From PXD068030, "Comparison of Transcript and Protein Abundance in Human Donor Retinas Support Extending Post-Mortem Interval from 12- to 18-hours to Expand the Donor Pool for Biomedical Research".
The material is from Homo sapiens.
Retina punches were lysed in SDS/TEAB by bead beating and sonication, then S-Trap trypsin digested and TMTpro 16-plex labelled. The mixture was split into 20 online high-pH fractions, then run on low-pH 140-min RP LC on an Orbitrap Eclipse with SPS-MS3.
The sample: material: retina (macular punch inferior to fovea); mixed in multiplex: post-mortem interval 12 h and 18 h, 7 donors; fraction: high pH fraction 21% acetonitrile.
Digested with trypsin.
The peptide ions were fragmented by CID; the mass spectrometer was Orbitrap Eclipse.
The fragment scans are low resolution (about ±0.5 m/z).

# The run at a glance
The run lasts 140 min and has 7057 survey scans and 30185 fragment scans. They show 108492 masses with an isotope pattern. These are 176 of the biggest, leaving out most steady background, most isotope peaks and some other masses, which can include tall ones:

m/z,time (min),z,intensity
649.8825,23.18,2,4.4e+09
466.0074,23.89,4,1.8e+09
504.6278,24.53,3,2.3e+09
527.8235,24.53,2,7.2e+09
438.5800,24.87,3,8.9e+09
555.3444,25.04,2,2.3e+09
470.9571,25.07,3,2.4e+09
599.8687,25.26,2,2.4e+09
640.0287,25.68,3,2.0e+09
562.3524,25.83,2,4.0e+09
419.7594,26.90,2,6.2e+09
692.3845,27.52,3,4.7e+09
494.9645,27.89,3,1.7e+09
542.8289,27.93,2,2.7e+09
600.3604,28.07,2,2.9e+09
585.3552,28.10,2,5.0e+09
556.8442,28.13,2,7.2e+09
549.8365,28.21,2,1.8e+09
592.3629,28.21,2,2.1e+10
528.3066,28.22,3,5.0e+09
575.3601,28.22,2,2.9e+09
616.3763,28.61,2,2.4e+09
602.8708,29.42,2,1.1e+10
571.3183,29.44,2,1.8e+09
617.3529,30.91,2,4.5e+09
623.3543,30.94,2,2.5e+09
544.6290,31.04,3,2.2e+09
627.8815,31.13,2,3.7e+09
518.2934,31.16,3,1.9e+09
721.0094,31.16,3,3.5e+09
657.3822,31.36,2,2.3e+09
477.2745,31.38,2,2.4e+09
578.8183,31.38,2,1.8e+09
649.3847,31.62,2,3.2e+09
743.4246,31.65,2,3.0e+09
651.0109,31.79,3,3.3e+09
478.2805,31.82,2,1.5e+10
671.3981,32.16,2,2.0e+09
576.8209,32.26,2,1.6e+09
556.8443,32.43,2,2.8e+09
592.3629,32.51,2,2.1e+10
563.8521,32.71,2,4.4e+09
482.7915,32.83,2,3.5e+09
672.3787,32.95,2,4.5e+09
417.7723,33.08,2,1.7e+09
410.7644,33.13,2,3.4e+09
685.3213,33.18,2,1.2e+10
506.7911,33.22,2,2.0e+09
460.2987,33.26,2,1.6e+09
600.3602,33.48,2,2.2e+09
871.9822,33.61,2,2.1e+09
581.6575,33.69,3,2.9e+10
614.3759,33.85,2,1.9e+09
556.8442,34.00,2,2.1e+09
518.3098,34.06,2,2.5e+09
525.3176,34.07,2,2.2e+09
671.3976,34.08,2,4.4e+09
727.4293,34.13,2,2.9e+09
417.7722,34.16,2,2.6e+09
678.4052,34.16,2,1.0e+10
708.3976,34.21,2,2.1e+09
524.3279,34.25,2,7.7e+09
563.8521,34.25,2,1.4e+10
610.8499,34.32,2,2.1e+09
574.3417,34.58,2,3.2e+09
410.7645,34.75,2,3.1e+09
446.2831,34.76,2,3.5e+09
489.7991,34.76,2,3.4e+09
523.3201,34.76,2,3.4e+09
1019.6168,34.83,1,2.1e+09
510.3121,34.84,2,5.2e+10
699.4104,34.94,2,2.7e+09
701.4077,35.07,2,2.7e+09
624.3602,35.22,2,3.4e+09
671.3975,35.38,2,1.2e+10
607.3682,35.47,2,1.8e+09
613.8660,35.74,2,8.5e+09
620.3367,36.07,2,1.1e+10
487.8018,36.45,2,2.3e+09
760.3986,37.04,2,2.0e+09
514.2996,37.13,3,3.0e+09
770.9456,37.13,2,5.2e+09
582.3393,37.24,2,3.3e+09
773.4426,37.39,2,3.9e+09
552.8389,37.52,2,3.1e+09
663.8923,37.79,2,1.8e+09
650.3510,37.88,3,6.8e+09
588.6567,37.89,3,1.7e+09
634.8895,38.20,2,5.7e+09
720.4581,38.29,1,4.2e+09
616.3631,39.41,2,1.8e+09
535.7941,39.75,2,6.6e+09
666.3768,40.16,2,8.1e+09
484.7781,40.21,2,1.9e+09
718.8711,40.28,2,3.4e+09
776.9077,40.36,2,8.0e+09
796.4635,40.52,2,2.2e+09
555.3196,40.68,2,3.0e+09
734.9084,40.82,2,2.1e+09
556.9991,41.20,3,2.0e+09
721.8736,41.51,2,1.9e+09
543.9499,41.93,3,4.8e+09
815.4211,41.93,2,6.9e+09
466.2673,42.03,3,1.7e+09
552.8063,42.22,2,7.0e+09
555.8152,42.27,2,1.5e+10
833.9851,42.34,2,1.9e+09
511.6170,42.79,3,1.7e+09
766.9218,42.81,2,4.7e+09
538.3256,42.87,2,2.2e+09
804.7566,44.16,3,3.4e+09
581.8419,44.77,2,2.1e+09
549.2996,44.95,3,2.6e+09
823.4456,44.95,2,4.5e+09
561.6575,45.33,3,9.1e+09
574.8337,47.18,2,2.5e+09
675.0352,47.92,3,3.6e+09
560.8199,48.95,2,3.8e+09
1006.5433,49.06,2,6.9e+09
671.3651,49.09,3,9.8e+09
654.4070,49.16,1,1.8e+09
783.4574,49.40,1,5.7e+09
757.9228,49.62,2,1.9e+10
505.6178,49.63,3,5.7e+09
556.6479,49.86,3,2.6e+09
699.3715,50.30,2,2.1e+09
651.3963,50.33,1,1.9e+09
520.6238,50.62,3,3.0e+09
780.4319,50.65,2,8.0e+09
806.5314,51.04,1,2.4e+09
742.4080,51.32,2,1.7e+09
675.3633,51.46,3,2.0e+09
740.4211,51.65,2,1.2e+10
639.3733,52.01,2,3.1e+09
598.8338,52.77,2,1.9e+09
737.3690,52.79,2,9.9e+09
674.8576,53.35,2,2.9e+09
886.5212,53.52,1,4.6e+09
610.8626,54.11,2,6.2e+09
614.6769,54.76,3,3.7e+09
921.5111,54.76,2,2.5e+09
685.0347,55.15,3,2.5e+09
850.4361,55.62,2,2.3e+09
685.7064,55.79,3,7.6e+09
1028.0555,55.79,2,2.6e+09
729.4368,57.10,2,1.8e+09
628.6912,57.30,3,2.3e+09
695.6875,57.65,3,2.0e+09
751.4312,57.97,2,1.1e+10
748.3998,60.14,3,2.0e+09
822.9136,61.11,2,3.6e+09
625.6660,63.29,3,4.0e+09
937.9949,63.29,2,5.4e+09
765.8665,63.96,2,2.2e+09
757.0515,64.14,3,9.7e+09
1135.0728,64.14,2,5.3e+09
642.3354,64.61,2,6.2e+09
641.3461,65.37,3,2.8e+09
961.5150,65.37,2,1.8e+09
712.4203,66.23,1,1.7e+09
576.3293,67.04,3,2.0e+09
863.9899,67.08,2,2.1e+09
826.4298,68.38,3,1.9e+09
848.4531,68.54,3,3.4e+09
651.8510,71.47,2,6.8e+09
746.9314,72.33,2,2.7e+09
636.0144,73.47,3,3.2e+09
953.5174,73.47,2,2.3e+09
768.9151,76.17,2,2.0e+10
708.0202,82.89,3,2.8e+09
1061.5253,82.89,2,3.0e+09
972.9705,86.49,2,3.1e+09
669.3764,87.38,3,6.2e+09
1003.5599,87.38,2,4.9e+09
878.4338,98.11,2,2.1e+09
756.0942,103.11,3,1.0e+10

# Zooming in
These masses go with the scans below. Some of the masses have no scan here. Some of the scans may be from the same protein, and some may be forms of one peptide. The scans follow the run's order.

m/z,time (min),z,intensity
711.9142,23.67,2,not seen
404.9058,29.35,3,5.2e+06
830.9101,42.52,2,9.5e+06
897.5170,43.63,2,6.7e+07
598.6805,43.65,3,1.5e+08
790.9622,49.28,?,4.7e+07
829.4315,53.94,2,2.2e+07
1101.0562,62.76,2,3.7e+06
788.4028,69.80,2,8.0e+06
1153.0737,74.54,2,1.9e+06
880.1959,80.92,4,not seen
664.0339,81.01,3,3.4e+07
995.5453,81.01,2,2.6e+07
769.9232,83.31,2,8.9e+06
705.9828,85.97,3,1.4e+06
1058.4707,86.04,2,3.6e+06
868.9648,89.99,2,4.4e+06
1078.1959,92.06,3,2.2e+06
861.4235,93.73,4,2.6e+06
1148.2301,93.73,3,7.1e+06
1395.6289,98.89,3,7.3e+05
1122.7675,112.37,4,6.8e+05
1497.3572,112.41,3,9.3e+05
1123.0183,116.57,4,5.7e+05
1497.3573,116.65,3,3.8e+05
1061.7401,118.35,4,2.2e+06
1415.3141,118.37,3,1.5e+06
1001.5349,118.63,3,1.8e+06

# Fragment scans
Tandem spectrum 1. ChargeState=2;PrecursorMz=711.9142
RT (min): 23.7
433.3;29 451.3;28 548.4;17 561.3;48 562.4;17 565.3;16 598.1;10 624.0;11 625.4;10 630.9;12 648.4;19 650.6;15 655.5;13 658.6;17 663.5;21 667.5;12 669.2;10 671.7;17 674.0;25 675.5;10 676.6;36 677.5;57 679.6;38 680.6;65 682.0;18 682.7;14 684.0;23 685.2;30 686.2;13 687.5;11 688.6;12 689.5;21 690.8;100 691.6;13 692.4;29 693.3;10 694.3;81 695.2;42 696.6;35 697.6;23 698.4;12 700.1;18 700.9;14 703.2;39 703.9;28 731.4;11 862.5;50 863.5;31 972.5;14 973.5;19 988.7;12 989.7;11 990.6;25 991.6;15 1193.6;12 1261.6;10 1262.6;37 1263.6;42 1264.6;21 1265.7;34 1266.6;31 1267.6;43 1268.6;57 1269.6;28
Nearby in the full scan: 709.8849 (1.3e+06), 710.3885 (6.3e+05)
Interpretation: [TMTpro]-QQPAENK[TMTpro]
Certainty: 0.98
Protein: Adenylyl cyclase-associated protein 1 (CAP1, Q01518)
Fragment matches: b1 = 433.3, y1 = 451.3, y2-NH3 = 548.4, b2 = 561.3, b2 iso1 = 562.4, y2 = 565.3, y3 = 694.3, y3 iso1 = 695.2, precursor-H2O(2+) = 703.2, y5 = 862.5, y5 iso1 = 863.5, b6 = 972.5, y6 = 990.6, y6 iso1 = 991.6

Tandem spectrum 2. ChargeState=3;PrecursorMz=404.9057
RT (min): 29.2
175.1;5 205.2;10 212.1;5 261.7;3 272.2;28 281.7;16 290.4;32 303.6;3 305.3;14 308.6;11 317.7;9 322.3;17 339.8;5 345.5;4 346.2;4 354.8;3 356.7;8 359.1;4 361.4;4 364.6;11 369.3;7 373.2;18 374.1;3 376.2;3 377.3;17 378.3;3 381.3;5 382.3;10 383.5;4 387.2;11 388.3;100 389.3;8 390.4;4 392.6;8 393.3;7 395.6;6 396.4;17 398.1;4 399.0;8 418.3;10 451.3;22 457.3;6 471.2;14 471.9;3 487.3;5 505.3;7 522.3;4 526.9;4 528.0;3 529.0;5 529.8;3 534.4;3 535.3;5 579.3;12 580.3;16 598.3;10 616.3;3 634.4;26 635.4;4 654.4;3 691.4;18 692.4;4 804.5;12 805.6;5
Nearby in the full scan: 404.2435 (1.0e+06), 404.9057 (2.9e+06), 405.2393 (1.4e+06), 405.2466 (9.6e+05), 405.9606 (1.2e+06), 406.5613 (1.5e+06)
Interpretation: [TMTpro]-ISEGLHPR
Certainty: 0.99
Protein: T-complex protein 1 subunit zeta (CCT6A, P40227) (or a close relative)
Fragment matches: y1 = 175.1, y3(2+) = 205.2, y4(2+) = 261.7, y2 = 272.2, y5(2+) = 290.4, y6(2+) = 354.8, precursor-H2O(3+) = 399.0, b1 = 418.3, b6(2+) = 471.2, b2-H2O = 487.3, b2 = 505.3, y4 = 522.3, y5 = 579.3, b3-H2O = 616.3, b3 = 634.4, b3 iso1 = 635.4, b4 = 691.4, b4 iso1 = 692.4, b5 = 804.5, b5 iso1 = 805.6

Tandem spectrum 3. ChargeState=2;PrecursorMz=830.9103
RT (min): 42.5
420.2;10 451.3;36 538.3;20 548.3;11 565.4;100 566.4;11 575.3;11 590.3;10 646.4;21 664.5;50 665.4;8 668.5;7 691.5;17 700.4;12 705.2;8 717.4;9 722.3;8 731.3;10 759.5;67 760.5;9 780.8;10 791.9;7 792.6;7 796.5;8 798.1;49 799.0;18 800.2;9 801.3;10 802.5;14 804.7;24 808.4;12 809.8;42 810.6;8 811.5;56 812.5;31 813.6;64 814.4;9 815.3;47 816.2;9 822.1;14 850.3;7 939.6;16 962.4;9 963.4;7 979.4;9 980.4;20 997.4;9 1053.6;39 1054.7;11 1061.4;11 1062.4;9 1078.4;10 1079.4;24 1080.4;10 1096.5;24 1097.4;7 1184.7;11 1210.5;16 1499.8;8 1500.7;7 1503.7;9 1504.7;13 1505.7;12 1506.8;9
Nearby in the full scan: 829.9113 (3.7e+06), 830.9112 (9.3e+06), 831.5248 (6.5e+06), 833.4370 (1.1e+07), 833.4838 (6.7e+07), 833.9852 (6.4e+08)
Interpretation: TC[Carbamidomethyl]NTMNQFVNK[TMTpro]
Certainty: 0.99
Protein: COP9 signalosome complex subunit 6 (COPS6, Q7L5N1)
Fragment matches: y1 = 451.3, y2-NH3 = 548.3, y2 = 565.4, y2 iso1 = 566.4, b5-H2O = 590.3, y3-H2O = 646.4, y3 = 664.5, y3 iso1 = 665.4, y9(2+) = 700.4, b6-NH3 = 705.2, b6 = 722.3, y4 = 811.5, y4 iso1 = 812.5, precursor-H2O(2+) = 822.1, b7 = 850.3, y5 = 939.6, b8-H2O = 979.4, b8-NH3 = 980.4, b8 = 997.4, y6 = 1053.6, y6 iso1 = 1054.7, b9-H2O = 1078.4, b9-NH3 = 1079.4, b9-NH3 iso1 = 1080.4, b9 = 1096.5, b9 iso1 = 1097.4, y7 = 1184.7, b10 = 1210.5

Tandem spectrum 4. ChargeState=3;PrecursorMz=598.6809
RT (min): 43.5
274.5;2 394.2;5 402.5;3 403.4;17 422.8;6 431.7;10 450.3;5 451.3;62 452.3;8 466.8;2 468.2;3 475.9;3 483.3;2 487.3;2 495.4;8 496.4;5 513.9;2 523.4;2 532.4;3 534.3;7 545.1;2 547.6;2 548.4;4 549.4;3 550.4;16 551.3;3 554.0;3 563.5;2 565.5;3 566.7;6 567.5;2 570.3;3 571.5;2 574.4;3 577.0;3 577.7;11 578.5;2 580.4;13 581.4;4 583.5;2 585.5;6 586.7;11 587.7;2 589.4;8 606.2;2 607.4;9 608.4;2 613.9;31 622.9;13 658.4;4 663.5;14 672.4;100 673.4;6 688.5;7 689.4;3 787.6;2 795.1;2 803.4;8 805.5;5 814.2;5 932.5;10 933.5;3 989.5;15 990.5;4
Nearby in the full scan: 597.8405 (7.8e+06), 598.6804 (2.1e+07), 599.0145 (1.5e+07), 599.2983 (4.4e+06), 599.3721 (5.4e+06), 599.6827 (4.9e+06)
Interpretation: [TMTpro]-GGAVVDEGPTGVK[TMTpro]
Certainty: 0.99
Protein: Monocarboxylate transporter 4 (SLC16A3, O15427)
Fragment matches: y5(2+) = 403.4, y6(2+) = 431.7, y1 = 451.3, y1 iso1 = 452.3, b7(2+) = 466.8, b8(2+) = 495.4, y2-H2O = 532.4, y2 = 550.4, y2 iso1 = 551.3, y8(2+) = 554.0, b4 or y3-H2O = 589.4, y3 = 607.4, y3 iso1 = 608.4, b11-H2O(2+) = 613.9, b11(2+) = 622.9, b12-H2O(2+) = 663.5, b12(2+) = 672.4, b6 = 803.4, y5 = 805.5, b7 = 932.5, b7 iso1 = 933.5, b8 = 989.5, b8 iso1 = 990.5

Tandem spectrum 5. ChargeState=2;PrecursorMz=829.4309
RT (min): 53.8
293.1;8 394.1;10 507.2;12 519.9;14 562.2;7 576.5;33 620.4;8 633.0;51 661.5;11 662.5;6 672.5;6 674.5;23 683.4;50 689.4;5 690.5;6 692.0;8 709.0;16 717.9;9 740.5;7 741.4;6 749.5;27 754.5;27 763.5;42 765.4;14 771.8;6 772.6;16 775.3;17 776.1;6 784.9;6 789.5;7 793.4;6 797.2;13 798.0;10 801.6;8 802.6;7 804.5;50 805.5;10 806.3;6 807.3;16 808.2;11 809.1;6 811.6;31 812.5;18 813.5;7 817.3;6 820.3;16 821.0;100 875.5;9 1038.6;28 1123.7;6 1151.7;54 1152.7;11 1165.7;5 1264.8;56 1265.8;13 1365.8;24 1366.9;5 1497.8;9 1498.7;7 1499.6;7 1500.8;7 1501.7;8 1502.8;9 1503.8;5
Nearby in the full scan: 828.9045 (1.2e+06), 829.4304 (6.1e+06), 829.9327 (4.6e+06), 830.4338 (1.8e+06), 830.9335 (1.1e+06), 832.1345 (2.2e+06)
Interpretation: [TMTpro]-RVEDAYILTC[Carbamidomethyl]N
Certainty: 0.99
Protein: T-complex protein 1 subunit zeta (CCT6A, P40227)
Fragment matches: y2 = 293.1, y3 = 394.1, y4 = 507.2, b6(2+) = 519.9, b7(2+) = 576.5, y5 = 620.4, b8(2+) = 633.0, a3 = 661.5, b3-NH3 = 672.5, b9(2+) = 683.4, b3 = 689.4, b10(2+) = 763.5, y6-H2O = 765.4, b4 = 804.5, b4 iso1 = 805.5, precursor-H2O(2+) = 820.3, b5 = 875.5, b6 = 1038.6, a7 = 1123.7, b7 = 1151.7, b7 iso1 = 1152.7, b8 = 1264.8, b8 iso1 = 1265.8, b9 = 1365.8, b9 iso1 = 1366.9

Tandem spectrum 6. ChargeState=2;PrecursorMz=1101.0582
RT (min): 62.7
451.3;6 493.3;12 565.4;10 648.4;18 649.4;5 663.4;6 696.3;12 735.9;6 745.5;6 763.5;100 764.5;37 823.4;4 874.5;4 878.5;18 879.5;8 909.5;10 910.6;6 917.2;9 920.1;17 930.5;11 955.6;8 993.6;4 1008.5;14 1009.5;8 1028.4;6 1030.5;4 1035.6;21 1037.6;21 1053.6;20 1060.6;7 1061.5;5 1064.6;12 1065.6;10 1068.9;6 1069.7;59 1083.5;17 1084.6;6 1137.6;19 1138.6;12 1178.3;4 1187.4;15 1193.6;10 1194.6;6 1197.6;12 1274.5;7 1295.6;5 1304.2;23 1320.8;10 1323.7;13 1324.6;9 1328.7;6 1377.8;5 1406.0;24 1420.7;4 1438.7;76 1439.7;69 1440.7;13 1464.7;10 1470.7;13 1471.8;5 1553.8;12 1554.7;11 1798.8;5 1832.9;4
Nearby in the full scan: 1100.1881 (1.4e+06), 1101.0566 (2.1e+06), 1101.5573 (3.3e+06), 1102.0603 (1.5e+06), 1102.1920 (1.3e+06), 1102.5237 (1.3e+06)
Interpretation: [TMTpro]-VEDTC[Carbamidomethyl]VEWDPTGGK[TMTpro]
Certainty: 0.99
Protein: FSD1-like protein (FSD1L, Q9BXM9)
Fragment matches: y1 = 451.3, y3 = 565.4, b3 or y4-H2O = 648.4, y5-H2O = 745.5, y5 = 763.5, y5 iso1 = 764.5, y6 = 878.5, y6 iso1 = 879.5, b5 = 909.5, b5 iso1 = 910.6, b6 = 1008.5, b6 iso1 = 1009.5, y7 = 1064.6, y7 iso1 = 1065.6, b7 = 1137.6, b7 iso1 = 1138.6, y8 = 1193.6, y8 iso1 = 1194.6, a8 = 1295.6, b8 = 1323.7, b8 iso1 = 1324.6, b9-H2O = 1420.7, b9 = 1438.7, b9 iso1 = 1439.7, y11 = 1553.8, y11 iso1 = 1554.7

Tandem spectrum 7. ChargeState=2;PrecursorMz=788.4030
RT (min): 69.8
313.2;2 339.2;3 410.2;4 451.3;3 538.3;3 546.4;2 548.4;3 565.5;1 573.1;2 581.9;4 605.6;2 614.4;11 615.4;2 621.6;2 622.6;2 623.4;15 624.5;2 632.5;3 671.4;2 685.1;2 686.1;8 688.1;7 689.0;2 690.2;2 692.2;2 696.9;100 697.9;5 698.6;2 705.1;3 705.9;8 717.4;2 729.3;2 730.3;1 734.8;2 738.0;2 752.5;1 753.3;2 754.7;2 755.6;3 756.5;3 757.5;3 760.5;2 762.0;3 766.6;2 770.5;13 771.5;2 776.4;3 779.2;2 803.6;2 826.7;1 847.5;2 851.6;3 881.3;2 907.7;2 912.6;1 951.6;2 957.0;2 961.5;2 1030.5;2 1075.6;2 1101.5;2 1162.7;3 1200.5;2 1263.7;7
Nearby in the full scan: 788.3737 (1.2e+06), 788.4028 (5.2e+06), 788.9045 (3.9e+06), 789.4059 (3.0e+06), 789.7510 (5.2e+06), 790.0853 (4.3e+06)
Interpretation: [TMTpro]-AVATEANNSTFF
Certainty: 0.90
Protein: Vacuolar protein sorting-associated protein 4A (VPS4A, Q9UN37) (or a close relative)
Fragment matches: y2 = 313.2, b5 = 776.4, b8 = 1075.6, b9 = 1162.7, b10 = 1263.7

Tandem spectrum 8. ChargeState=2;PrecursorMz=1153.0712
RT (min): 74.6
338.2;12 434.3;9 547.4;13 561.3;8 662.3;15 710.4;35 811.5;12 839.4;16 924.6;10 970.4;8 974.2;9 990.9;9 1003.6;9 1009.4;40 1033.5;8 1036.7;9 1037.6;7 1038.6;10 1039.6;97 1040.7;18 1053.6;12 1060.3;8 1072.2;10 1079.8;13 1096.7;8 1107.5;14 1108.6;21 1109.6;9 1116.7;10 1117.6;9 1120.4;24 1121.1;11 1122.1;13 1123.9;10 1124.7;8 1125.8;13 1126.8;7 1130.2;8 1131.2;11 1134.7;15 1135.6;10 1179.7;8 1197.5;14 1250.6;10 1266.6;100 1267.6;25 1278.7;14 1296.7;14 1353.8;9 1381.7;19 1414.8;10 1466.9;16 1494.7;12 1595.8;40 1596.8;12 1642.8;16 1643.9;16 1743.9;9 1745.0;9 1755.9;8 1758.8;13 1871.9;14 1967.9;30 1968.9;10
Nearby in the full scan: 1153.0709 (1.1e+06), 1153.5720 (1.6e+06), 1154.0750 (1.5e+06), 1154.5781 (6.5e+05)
Interpretation: [TMTpro]-ELYTLDGTVGIEC[Carbamidomethyl]PDYR
Certainty: 0.99
Protein: FAST kinase domain-containing protein 5, mitochondrial (FASTKD5, Q7L8L6)
Fragment matches: y2 = 338.2, b1 = 434.3, b2 = 547.4, b3 or y5 = 710.4, b4 = 811.5, y6 = 839.4, b5 = 924.6, y8 = 1009.4, b6 = 1039.6, b6 iso1 = 1040.7, b7 = 1096.7, y9 = 1108.6, y9 iso1 = 1109.6, b8-H2O = 1179.7, b8 = 1197.5, y11 = 1266.6, y11 iso1 = 1267.6, b9-H2O = 1278.7, b9 = 1296.7, b10 = 1353.8, y12 = 1381.7, b11 = 1466.9, y13 = 1494.7, y14 or b12 = 1595.8, b13 = 1755.9, y15 = 1758.8, y16 = 1871.9, b15 = 1967.9, b15 iso1 = 1968.9

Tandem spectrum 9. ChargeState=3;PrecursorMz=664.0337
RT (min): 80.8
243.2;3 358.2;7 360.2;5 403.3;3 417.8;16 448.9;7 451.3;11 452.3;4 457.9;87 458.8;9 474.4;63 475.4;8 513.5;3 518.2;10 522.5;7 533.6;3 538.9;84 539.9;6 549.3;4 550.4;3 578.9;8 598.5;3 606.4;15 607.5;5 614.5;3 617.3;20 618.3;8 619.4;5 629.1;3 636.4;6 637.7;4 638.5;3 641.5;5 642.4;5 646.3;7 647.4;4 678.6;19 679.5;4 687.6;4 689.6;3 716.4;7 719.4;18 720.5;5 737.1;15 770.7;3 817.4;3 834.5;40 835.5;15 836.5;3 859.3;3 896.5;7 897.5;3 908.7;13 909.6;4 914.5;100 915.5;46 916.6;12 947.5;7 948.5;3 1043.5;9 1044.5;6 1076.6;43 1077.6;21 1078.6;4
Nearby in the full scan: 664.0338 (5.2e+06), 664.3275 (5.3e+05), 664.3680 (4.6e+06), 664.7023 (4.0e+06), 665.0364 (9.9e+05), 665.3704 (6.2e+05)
Interpretation: [TMTpro]-AVMIDLEPTVVDEVR
Certainty: 0.99
Protein: Tubulin alpha-8 chain (TUBA8, Q9NY65)
Fragment matches: y3 = 403.3, b5(2+) = 417.8, y8(2+) = 457.9, b6(2+) = 474.4, y4 = 518.2, y9(2+) = 522.5, b7(2+) = 538.9, b3 = 606.4, b3 iso1 = 607.5, y5 = 617.3, y5 iso1 = 618.3, y11(2+) = 636.4, b10-H2O(2+) = 678.6, b10(2+) = 687.6, y6 = 716.4, b4 = 719.4, b4 iso1 = 720.5, b11(2+) = 737.1, y7 = 817.4, b5 = 834.5, b5 iso1 = 835.5, y8-H2O = 896.5, b14(2+) = 908.7, y8 = 914.5, y8 iso1 = 915.5, b6 = 947.5, b6 iso1 = 948.5, y9 = 1043.5, y9 iso1 = 1044.5, b7 = 1076.6, b7 iso1 = 1077.6

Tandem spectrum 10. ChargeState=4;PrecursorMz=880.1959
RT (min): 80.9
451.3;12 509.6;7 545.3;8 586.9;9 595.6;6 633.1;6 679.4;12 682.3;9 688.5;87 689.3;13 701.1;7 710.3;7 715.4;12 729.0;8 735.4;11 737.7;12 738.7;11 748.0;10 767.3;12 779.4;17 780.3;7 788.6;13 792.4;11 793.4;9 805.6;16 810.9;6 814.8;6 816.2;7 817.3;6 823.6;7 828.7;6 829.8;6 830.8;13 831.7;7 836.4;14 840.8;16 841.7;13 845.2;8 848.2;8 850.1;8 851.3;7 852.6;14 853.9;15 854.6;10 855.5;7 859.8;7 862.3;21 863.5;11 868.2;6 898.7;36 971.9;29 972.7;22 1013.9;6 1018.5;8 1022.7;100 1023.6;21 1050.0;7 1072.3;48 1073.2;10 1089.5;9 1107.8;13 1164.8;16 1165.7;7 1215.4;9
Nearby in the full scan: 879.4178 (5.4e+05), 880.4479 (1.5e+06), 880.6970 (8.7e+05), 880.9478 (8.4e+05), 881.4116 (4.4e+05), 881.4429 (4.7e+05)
Interpretation: [TMTpro]-EDGEGPEATNAVTFDADDDSIIHLLHK[TMTpro]
Certainty: 0.99
Protein: Kinesin-like protein KIFC3 (KIFC3, Q9BVG8)
Fragment matches: y1 = 451.3, y8(2+) = 633.1, y15(3+) = 682.3, b11(2+) = 688.5, b4 = 735.4, y10(2+) = 748.0, b13-H2O(2+) = 779.4, b13(2+) = 788.6, b5 = 792.4, y11(2+) = 805.6, b14(2+) = 862.3, y13(2+) = 898.7, y14(2+) or y24(3+) = 971.9, b7 = 1018.5, y15(2+) = 1022.7, y16(2+) = 1072.3, b8 = 1089.5, y17(2+) = 1107.8, y18(2+) = 1164.8, y19(2+) = 1215.4

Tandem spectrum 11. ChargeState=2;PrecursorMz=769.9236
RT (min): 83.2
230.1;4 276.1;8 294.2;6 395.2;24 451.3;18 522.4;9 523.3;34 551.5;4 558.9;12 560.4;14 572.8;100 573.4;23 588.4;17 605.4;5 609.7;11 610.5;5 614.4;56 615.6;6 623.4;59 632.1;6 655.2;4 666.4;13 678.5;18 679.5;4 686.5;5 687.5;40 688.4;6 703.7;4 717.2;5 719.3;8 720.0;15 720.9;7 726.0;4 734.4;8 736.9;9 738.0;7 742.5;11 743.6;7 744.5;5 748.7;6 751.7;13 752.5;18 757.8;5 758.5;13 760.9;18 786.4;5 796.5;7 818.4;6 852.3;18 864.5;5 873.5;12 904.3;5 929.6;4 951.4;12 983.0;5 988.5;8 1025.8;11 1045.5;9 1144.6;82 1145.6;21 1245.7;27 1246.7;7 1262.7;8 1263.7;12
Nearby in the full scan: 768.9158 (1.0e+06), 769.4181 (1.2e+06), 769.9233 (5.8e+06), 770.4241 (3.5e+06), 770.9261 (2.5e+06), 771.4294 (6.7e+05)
Interpretation: [TMTpro]-LAVVADDGVTQF
Certainty: 0.99
Protein: Cyclic nucleotide-gated channel alpha-1 (CNGA1, P29973) (or a close relative)
Fragment matches: y2-H2O = 276.1, y2 = 294.2, y3 = 395.2, a3 = 560.4, b3 = 588.4, y6 = 666.4, b4 = 687.5, b4 iso1 = 688.4, b5 = 758.5, precursor-H2O(2+) = 760.9, y8 = 852.3, b6 = 873.5, y9 = 951.4, b7 = 988.5, b8 = 1045.5, b9 = 1144.6, b9 iso1 = 1145.6, b10 = 1245.7, b10 iso1 = 1246.7

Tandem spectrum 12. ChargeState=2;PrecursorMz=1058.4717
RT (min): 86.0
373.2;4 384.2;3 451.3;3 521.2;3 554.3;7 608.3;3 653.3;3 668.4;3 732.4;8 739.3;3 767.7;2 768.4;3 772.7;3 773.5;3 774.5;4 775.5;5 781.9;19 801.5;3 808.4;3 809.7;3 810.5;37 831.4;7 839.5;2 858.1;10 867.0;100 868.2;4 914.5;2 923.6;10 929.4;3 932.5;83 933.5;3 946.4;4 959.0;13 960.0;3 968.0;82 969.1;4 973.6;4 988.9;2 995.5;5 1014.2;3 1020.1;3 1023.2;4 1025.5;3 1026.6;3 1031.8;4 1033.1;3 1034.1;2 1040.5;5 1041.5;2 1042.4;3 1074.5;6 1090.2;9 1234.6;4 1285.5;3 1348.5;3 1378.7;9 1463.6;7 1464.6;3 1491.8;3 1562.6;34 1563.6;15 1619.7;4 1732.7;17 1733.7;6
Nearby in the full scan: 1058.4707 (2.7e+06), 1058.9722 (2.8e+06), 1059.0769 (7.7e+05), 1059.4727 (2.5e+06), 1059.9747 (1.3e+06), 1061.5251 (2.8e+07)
Interpretation: [TMTpro]-TDFYDQC[Carbamidomethyl]NDVGLMAY
Certainty: 0.90
Protein: COP9 signalosome complex subunit 6 (COPS6, Q7L5N1)
Fragment matches: y3 = 384.2, b2 = 521.2, y5 = 554.3, y6 = 653.3, b3 = 668.4, y7 = 768.4, b4 = 831.4, b5-NH3 = 929.4, b5 = 946.4, y9 = 1042.4, b6 = 1074.5, b7 = 1234.6, y11 = 1285.5, b8 = 1348.5, b9 = 1463.6, b9 iso1 = 1464.6, b10 = 1562.6, b10 iso1 = 1563.6, b11 = 1619.7, b12 = 1732.7, b12 iso1 = 1733.7

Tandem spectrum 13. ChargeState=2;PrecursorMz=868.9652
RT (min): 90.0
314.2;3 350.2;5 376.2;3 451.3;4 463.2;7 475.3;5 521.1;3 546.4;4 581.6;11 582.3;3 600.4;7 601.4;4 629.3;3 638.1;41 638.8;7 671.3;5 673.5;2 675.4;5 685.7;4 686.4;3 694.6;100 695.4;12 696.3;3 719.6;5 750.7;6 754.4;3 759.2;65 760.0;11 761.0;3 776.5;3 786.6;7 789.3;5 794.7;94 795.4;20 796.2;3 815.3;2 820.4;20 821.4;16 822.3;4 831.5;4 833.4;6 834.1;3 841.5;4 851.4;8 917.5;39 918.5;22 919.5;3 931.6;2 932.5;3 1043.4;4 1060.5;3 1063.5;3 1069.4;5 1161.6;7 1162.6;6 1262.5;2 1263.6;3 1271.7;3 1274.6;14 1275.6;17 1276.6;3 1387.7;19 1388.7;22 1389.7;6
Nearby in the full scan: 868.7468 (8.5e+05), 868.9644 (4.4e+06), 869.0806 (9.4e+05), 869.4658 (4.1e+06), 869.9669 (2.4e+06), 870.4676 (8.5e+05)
Interpretation: [TMTpro]-AVAENQPFLIEAM
Certainty: 0.90
Protein: 2-oxoisovalerate dehydrogenase subunit alpha, mitochondrial (BCKDHA, P12694)
Fragment matches: y3 = 350.2, b1 = 376.2, y4 = 463.2, b2 = 475.3, b3 = 546.4, b4 = 675.4, b5 = 789.3, y7 = 820.4, b6 = 917.5, b6 iso1 = 918.5, b8 = 1161.6, b8 iso1 = 1162.6, y11 = 1262.5, b9 = 1274.6, b10 = 1387.7

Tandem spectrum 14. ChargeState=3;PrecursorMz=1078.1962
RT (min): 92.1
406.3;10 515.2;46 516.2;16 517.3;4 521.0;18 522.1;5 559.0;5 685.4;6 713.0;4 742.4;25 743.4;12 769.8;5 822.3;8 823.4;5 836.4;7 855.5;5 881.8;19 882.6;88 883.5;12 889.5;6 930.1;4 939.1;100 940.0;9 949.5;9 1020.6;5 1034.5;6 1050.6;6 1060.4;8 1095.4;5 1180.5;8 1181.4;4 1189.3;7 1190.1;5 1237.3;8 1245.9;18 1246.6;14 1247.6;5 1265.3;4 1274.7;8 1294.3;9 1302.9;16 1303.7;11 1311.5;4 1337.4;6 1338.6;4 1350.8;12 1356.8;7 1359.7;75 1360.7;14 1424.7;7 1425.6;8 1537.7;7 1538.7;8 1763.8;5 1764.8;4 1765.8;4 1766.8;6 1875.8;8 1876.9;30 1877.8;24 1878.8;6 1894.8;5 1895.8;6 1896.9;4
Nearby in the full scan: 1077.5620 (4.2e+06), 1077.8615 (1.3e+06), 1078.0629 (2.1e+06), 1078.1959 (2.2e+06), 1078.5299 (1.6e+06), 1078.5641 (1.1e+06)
Interpretation: [TMTpro]-TPFTASGESEILDLEGDM[Oxidation]YLGGLPENR picked at isotope +1
Certainty: 0.90
Protein: Neurexin-3 (NRXN3, Q9Y4C0)
Fragment matches: b1 = 406.3, y4 = 515.2, y4 iso1 = 516.2, y6 = 685.4, y7 = 742.4, y7 iso1 = 743.4, b5 = 822.3, b5 iso1 = 823.4, y8 = 855.5, b15-H2O(2+) = 939.1, b7-NH3 = 949.5, y19-NH3(2+) or y19-H2O(2+) = 1060.4, b8 = 1095.4, b19-H2O(2+) or b19-NH3(2+) = 1180.5, b19(2+) = 1189.3, b20(2+) = 1245.9, b21-H2O(2+) = 1265.3, b22(2+) = 1302.9, b10 = 1311.5, y12 = 1337.4, y12 iso1 = 1338.6, b11 = 1424.7, b12 = 1537.7, b12 iso1 = 1538.7, b15-H2O = 1876.9, b15-H2O iso1 = 1877.8, b15 = 1894.8, b15 iso1 = 1895.8

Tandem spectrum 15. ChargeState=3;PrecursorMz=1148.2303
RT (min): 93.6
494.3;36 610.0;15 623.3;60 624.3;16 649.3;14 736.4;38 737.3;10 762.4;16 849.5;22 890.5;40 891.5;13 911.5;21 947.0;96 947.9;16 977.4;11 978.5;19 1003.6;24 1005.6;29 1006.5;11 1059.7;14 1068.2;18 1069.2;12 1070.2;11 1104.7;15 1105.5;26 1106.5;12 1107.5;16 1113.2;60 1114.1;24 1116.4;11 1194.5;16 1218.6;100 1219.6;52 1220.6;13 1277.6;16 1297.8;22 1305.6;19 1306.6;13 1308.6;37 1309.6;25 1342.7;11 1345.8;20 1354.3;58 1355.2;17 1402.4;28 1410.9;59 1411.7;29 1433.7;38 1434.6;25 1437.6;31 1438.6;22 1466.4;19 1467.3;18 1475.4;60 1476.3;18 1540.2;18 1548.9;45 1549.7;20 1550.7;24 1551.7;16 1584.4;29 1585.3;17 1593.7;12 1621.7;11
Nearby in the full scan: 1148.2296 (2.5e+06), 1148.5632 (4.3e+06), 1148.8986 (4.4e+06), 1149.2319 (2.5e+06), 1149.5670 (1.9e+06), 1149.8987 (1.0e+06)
Interpretation: [TMTpro]-SQELQSQISQC[Carbamidomethyl]NNALENSEELLEFATR
Certainty: 0.99
Protein: FSD1-like protein (FSD1L, Q9BXM9)
Fragment matches: y4 = 494.3, b8(2+) = 610.0, y5 = 623.3, y5 iso1 = 624.3, b3 = 649.3, y6 = 736.4, y6 iso1 = 737.3, b4 = 762.4, y7 = 849.5, b5 = 890.5, b5 iso1 = 891.5, b13(2+) = 911.5, b14(2+) = 947.0, b6 = 977.4, y8 = 978.5, b15(2+) = 1003.6, y17(2+) = 1005.6, b16(2+) = 1068.2, b7 = 1105.5, b7 iso1 = 1106.5, y9 = 1107.5, y19(2+) = 1113.2, y10 = 1194.5, b8 = 1218.6, b8 iso1 = 1219.6, b20(2+) = 1297.8, b9 = 1305.6, b9 iso1 = 1306.6, y11 = 1308.6, y11 iso1 = 1309.6, b21(2+) = 1354.3, b22(2+) = 1410.9, b10 = 1433.7, b10 iso1 = 1434.6, y12 = 1437.6, y12 iso1 = 1438.6, b23-H2O(2+) = 1466.4, b23(2+) = 1475.4, b24(2+) = 1548.9, y13 = 1550.7, y13 iso1 = 1551.7, b25(2+) = 1584.4, b11 = 1593.7, y14 = 1621.7

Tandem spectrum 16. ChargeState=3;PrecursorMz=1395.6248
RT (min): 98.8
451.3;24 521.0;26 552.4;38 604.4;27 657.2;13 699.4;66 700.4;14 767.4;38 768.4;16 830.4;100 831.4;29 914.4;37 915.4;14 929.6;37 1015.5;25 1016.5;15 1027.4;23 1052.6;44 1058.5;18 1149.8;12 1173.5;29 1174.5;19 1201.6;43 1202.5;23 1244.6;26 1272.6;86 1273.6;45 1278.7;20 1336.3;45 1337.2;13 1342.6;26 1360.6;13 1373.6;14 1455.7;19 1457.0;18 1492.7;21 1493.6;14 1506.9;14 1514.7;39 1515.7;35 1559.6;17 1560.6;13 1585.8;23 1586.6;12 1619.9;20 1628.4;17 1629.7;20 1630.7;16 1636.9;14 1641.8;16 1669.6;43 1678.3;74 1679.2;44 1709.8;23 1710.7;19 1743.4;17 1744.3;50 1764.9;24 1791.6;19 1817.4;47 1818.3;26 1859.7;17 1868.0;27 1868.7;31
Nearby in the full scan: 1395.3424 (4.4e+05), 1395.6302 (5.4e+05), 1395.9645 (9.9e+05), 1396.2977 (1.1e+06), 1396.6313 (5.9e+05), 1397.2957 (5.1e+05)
Interpretation: [TMTpro]-SVLYFTGEAIEDDDDDYDEEGEEADEVMFTK[TMTpro]
Certainty: 0.99
Protein: a variant or close relative of Nucleosome assembly protein 1-like 1 (NAP1L1, P55209)
Fragment matches: y1 = 451.3, y2 = 552.4, b3 = 604.4, y3 = 699.4, y3 iso1 = 700.4, b4 = 767.4, b4 iso1 = 768.4, y4 = 830.4, y4 iso1 = 831.4, b5 = 914.4, b5 iso1 = 915.4, y5 = 929.6, b6 = 1015.5, b6 iso1 = 1016.5, y6 = 1058.5, y7 = 1173.5, y7 iso1 = 1174.5, b8 = 1201.6, b8 iso1 = 1202.5, y8 = 1244.6, b9 = 1272.6, b9 iso1 = 1273.6, y19(2+) = 1278.7, y20(2+) = 1336.3, b21(2+) = 1342.6, y9 = 1373.6, y22(2+) = 1457.0, y23(2+) = 1492.7, b24(2+) = 1506.9, b11 = 1514.7, b11 iso1 = 1515.7, y11 = 1559.6, y11 iso1 = 1560.6, y25(2+) = 1585.8, b12 = 1629.7, b12 iso1 = 1630.7, b27(2+) = 1678.3, y27(2+) = 1709.8, y28(2+) = 1791.6, b29(2+) = 1817.4, b30(2+) = 1868.0

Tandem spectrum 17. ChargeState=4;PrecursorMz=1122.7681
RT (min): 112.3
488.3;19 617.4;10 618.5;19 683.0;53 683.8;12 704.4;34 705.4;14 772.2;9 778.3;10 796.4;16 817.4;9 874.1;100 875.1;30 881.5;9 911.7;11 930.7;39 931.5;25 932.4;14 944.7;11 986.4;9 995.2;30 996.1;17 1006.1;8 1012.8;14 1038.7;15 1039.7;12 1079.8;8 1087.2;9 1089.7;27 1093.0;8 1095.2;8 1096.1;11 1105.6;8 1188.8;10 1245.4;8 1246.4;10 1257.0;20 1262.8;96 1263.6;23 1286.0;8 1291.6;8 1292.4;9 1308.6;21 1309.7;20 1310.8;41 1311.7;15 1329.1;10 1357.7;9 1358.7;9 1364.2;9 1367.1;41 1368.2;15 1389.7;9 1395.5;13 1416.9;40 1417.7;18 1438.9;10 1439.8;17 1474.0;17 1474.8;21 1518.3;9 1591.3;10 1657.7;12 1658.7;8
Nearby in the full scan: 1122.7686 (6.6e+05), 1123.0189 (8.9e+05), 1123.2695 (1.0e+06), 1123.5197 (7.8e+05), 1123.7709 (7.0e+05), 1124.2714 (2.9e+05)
Interpretation: [TMTpro]-SRDN[Deamidated]GPDGMEPEGVIESNWNEIVDSFDDM[Oxidation]NLSESLLR
Certainty: 0.90
Protein: Eukaryotic initiation factor 4A-I (EIF4A1, P60842)
Fragment matches: y4 = 488.3, y5 = 617.4, b9(2+) = 618.5, b10(2+) = 683.0, y6 = 704.4, y6 iso1 = 705.4, b4 = 778.3, y7 = 817.4, b14(2+) = 874.1, b15(2+) = 930.7, b16(2+) = 995.2, b17(2+) = 1038.7, b19(2+) = 1188.8, b20(2+) = 1245.4, y11-NH3 = 1291.6, y11 = 1308.6, y11 iso1 = 1309.7, b22-H2O(2+) = 1357.7, b24(2+) = 1474.0, y14 = 1657.7, y14 iso1 = 1658.7

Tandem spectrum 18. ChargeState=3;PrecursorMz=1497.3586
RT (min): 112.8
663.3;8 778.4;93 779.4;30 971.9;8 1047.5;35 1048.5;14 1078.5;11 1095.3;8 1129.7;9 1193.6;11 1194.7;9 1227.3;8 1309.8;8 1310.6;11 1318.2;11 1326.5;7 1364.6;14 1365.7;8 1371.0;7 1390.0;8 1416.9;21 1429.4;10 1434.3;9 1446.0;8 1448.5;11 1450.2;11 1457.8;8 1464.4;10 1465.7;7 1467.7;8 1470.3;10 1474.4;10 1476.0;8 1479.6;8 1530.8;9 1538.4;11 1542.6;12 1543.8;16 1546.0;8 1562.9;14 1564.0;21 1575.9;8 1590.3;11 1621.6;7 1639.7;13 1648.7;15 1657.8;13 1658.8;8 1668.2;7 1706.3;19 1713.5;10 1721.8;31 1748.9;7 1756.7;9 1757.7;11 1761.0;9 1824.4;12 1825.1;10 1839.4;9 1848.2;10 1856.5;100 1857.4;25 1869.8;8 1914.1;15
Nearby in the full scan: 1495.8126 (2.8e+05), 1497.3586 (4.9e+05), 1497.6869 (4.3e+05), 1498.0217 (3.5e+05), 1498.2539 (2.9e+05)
Interpretation: [TMTpro]-SRDN[Deamidated]GPDGMEPEGVIESNWNEIVDSFDDM[Oxidation]NLSESLLR picked at isotope +2
Certainty: 0.80
Other contenders: [TMTpro]-SRDNGPDGMEPEGVIESNWNEIVDSFDDM[Oxidation]NLSESLLR picked at isotope +3 (prob. 0.05); another sequence or form (prob. 0.15)
Deamidation and a 13C precursor both add about 1 Da.
Protein: Eukaryotic initiation factor 4A-I (EIF4A1, P60842)
Fragment matches, taking the likeliest candidate: b3 = 663.3, b4 = 778.4, b4 iso1 = 779.4, b7 = 1047.5, b7 iso1 = 1048.5, y9 = 1078.5, y10 = 1193.6, y10 iso1 = 1194.7, b10 = 1364.6, b10 iso1 = 1365.7, y25(2+) = 1450.2, y13 = 1542.6, y27(2+) = 1562.9, y14 = 1657.8, y14 iso1 = 1658.8, y15 = 1756.7, y15 iso1 = 1757.7, y16 = 1869.8

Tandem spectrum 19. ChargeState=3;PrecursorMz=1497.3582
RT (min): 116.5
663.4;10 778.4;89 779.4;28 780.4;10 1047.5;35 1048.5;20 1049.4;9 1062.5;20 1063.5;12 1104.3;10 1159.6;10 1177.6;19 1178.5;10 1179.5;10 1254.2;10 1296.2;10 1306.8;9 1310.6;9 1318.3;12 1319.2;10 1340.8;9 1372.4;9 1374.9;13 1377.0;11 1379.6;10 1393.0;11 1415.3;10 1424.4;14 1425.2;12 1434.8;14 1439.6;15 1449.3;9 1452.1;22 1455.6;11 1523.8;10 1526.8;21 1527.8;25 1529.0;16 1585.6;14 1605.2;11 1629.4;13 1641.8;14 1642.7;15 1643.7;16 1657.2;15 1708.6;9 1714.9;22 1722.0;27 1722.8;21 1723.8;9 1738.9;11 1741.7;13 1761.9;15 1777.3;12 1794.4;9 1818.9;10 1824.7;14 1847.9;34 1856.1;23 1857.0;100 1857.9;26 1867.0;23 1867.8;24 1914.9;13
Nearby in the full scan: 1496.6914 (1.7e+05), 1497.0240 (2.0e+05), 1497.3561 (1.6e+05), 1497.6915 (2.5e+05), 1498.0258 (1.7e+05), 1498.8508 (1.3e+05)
Interpretation: [TMTpro]-SRDN[Deamidated]GPDGM[Oxidation]EPEGVIESNWNEIVDSFDDMNLSESLLR picked at isotope +2
Certainty: 0.70
Other contenders: [TMTpro]-SRDNGPDGM[Oxidation]EPEGVIESN[Deamidated]WNEIVDSFDDMNLSESLLR picked at isotope +2 (prob. 0.10); [TMTpro]-SRDNGPDGM[Oxidation]EPEGVIESNWN[Deamidated]EIVDSFDDMNLSESLLR picked at isotope +2 (prob. 0.10)
Protein: Eukaryotic initiation factor 4A-I (EIF4A1, P60842)
Fragment matches, taking the likeliest candidate: b3 = 663.4, b4 = 778.4, b4 iso1 = 779.4, b7 = 1047.5, b7 iso1 = 1048.5, y9 = 1062.5, y9 iso1 = 1063.5, y10 = 1177.6, y10 iso1 = 1178.5, b21(2+) = 1318.3, b22(2+) = 1374.9, b23-H2O(2+) = 1415.3, b23(2+) = 1424.4, y12 = 1439.6, y13 = 1526.8, y14 = 1641.8, y14 iso1 = 1642.7, y33(2+) = 1856.1

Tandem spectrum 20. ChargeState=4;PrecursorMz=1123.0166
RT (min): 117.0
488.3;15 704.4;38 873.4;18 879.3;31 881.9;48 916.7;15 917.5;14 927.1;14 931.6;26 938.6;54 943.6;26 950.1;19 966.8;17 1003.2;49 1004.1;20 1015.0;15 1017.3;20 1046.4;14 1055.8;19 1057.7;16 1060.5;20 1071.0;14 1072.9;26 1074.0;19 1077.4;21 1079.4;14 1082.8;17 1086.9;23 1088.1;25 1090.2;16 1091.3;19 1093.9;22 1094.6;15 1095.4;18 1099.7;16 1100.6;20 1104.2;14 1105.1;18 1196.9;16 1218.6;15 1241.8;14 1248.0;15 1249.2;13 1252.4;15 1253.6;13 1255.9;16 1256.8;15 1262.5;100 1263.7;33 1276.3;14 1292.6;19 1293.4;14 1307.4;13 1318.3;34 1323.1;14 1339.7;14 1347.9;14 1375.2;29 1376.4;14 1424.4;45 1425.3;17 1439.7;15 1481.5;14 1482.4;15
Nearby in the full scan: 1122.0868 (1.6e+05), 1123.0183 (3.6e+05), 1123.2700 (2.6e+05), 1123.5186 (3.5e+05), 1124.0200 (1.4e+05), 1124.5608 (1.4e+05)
Interpretation: [TMTpro]-SRDN[Deamidated]GPDGM[Oxidation]EPEGVIESNWNEIVDSFDDMNLSESLLR picked at isotope +1
Certainty: 0.75
Other contenders: another sequence or form (prob. 0.25)
Protein: Eukaryotic initiation factor 4A-I (EIF4A1, P60842), if the peptide is right
Fragment matches: y4 = 488.3, y6 = 704.4, b14(2+) = 881.9, y8 = 931.6, b15(2+) = 938.6, b16(2+) = 1003.2, b17(2+) = 1046.4, b19(2+) = 1196.9, y11 = 1292.6, y11 iso1 = 1293.4, y22(2+) = 1307.4, b21(2+) = 1318.3, b23(2+) = 1424.4, y12 = 1439.7

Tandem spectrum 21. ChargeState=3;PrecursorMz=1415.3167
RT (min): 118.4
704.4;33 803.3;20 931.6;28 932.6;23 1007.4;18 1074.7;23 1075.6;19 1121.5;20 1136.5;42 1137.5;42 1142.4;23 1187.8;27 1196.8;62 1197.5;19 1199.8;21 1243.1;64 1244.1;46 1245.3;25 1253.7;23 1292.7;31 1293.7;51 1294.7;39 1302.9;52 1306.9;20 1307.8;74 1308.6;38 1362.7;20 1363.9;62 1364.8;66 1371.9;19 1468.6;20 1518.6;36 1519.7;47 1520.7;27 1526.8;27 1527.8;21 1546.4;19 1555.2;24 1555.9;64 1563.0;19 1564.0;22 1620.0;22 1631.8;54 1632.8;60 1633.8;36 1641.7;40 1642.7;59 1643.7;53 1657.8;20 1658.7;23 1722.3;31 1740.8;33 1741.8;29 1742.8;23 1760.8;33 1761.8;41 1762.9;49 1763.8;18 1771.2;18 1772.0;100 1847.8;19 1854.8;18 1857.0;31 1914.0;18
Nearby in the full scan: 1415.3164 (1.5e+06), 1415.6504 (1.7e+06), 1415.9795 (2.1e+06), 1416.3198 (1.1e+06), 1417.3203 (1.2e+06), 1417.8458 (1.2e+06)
Interpretation: [TMTpro]-DNGPDGM[Oxidation]EPEGVIESNWNEIVDSFDDMNLSESLLR
Certainty: 0.90
Protein: Eukaryotic initiation factor 4A-I (EIF4A1, P60842)
Fragment matches: y6 = 704.4, b5 = 803.3, y8 = 931.6, b7 = 1007.4, b17(2+) = 1074.7, b8 = 1136.5, y19(2+) = 1142.4, y11 = 1292.7, y22(2+) = 1306.9, b10 = 1362.7, y23(2+) = 1363.9, b12 = 1518.6, y13 = 1526.8, y13 iso1 = 1527.8, b13 = 1631.8, b13 iso1 = 1632.8, y14 = 1641.7, y15 = 1740.8, y15 iso1 = 1741.8, b14 = 1760.8, b29-H2O(2+) = 1761.8, b29(2+) = 1771.2, b15 = 1847.8

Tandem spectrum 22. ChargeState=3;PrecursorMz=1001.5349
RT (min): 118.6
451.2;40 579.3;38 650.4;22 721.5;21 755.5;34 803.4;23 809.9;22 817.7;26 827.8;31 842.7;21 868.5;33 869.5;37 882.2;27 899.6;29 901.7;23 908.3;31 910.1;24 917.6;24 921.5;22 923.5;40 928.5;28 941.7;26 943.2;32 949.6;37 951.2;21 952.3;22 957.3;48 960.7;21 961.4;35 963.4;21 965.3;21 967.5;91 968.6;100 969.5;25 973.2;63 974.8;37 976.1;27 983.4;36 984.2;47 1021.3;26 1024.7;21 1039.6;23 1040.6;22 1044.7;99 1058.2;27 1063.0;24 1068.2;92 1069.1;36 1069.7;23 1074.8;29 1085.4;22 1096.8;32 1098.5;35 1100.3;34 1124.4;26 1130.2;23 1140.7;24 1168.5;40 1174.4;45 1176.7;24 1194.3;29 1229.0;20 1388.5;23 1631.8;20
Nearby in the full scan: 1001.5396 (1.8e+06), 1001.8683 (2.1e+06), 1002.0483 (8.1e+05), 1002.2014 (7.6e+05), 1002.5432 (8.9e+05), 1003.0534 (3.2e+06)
Interpretation: [Acetyl]-AAIAASEVLVDSAEEGSLAAAAELAAQK[TMTpro]
Certainty: 0.99
Protein: Pre-mRNA-splicing factor SYF2 (SYF2, O95926)
Fragment matches: y1 = 451.2, y2 = 579.3, y3 = 650.4, y4 = 721.5, b8 = 755.5, y14(2+) = 817.7, b9 = 868.5, b18-H2O(2+) = 869.5, y15(2+) = 882.2, y16(2+) = 917.6, b20(2+) or b10-H2O = 949.6, y17(2+) = 961.4, y6 = 963.4, b10 = 967.5, b21-H2O(2+) = 976.1, y19(2+) = 1068.2, b23(2+) = 1085.4, y21(2+) = 1174.4, y9 = 1176.7

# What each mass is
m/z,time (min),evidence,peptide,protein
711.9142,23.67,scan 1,[TMTpro]-QQPAENK[TMTpro],CAP1
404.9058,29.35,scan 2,[TMTpro]-ISEGLHPR,CCT6A (or a close relative)
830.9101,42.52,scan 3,TC[Carbamidomethyl]NTMNQFVNK[TMTpro],COPS6
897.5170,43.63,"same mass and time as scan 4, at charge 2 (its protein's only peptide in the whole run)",[TMTpro]-GGAVVDEGPTGVK[TMTpro],SLC16A3 (rests on one peptide)
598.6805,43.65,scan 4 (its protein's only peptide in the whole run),[TMTpro]-GGAVVDEGPTGVK[TMTpro],SLC16A3 (rests on one peptide)
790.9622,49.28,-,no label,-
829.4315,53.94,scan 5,[TMTpro]-RVEDAYILTC[Carbamidomethyl]N,CCT6A
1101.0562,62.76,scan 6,[TMTpro]-VEDTC[Carbamidomethyl]VEWDPTGGK[TMTpro],FSD1L
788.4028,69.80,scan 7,[TMTpro]-AVATEANNSTFF,VPS4A (or a close relative)
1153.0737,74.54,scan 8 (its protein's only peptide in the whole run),[TMTpro]-ELYTLDGTVGIEC[Carbamidomethyl]PDYR,FASTKD5 (rests on one peptide)
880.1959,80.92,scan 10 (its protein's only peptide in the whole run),[TMTpro]-EDGEGPEATNAVTFDADDDSIIHLLHK[TMTpro],KIFC3 (rests on one peptide)
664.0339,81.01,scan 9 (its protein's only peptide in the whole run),[TMTpro]-AVMIDLEPTVVDEVR,TUBA8 (rests on one peptide)
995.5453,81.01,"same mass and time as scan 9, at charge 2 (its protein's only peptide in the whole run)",[TMTpro]-AVMIDLEPTVVDEVR,TUBA8 (rests on one peptide)
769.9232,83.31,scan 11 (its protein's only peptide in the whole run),[TMTpro]-LAVVADDGVTQF,CNGA1 (or a close relative) (rests on one peptide)
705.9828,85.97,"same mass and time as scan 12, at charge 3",[TMTpro]-TDFYDQC[Carbamidomethyl]NDVGLMAY,COPS6
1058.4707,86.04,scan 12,[TMTpro]-TDFYDQC[Carbamidomethyl]NDVGLMAY,COPS6
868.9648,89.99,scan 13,[TMTpro]-AVAENQPFLIEAM,BCKDHA
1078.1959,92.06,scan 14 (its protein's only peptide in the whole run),[TMTpro]-TPFTASGESEILDLEGDM[Oxidation]YLGGLPENR picked at isotope +1,NRXN3 (rests on one peptide)
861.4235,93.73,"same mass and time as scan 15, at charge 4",[TMTpro]-SQELQSQISQC[Carbamidomethyl]NNALENSEELLEFATR,FSD1L
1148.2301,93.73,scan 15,[TMTpro]-SQELQSQISQC[Carbamidomethyl]NNALENSEELLEFATR,FSD1L
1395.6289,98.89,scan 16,[TMTpro]-SVLYFTGEAIEDDDDDYDEEGEEADEVMFTK[TMTpro],a variant or close relative of NAP1L1
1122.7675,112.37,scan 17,[TMTpro]-SRDN[Deamidated]GPDGMEPEGVIESNWNEIVDSFDDM[Oxidation]NLSESLLR,EIF4A1
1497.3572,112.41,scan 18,[TMTpro]-SRDN[Deamidated]GPDGMEPEGVIESNWNEIVDSFDDM[Oxidation]NLSESLLR picked at isotope +2 (uncertain),EIF4A1
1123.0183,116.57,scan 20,[TMTpro]-SRDN[Deamidated]GPDGM[Oxidation]EPEGVIESNWNEIVDSFDDMNLSESLLR picked at isotope +1 (uncertain),"EIF4A1, if the peptide is right"
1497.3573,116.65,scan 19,[TMTpro]-SRDN[Deamidated]GPDGM[Oxidation]EPEGVIESNWNEIVDSFDDMNLSESLLR picked at isotope +2 (uncertain),EIF4A1
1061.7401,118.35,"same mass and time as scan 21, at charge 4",[TMTpro]-DNGPDGM[Oxidation]EPEGVIESNWNEIVDSFDDMNLSESLLR,EIF4A1
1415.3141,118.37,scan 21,[TMTpro]-DNGPDGM[Oxidation]EPEGVIESNWNEIVDSFDDMNLSESLLR,EIF4A1
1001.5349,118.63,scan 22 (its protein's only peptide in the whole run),[Acetyl]-AAIAASEVLVDSAEEGSLAAAAELAAQK[TMTpro],SYF2 (rests on one peptide)

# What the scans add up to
- Scans 2 and 5: 2 peptides of T-complex protein 1 subunit zeta (CCT6A, P40227). These scans cover residues 110-117 and 224-234 of its 531 residues. 1 of the peptides could also come from a close relative.
- Scans 3 and 12: 2 peptides of COP9 signalosome complex subunit 6 (COPS6, Q7L5N1). These scans cover residues 277-291 and 298-308 of its 327 residues.
- Scans 6 and 15: 2 peptides of FSD1-like protein (FSD1L, Q9BXM9). These scans cover residues 109-135 and 315-328 of its 530 residues.
- Scans 17, 18, 19 and 21: 2 peptides of Eukaryotic initiation factor 4A-I (EIF4A1, P60842). These scans cover residues 9-45 of its 406 residues. Scan 20 may belong here too.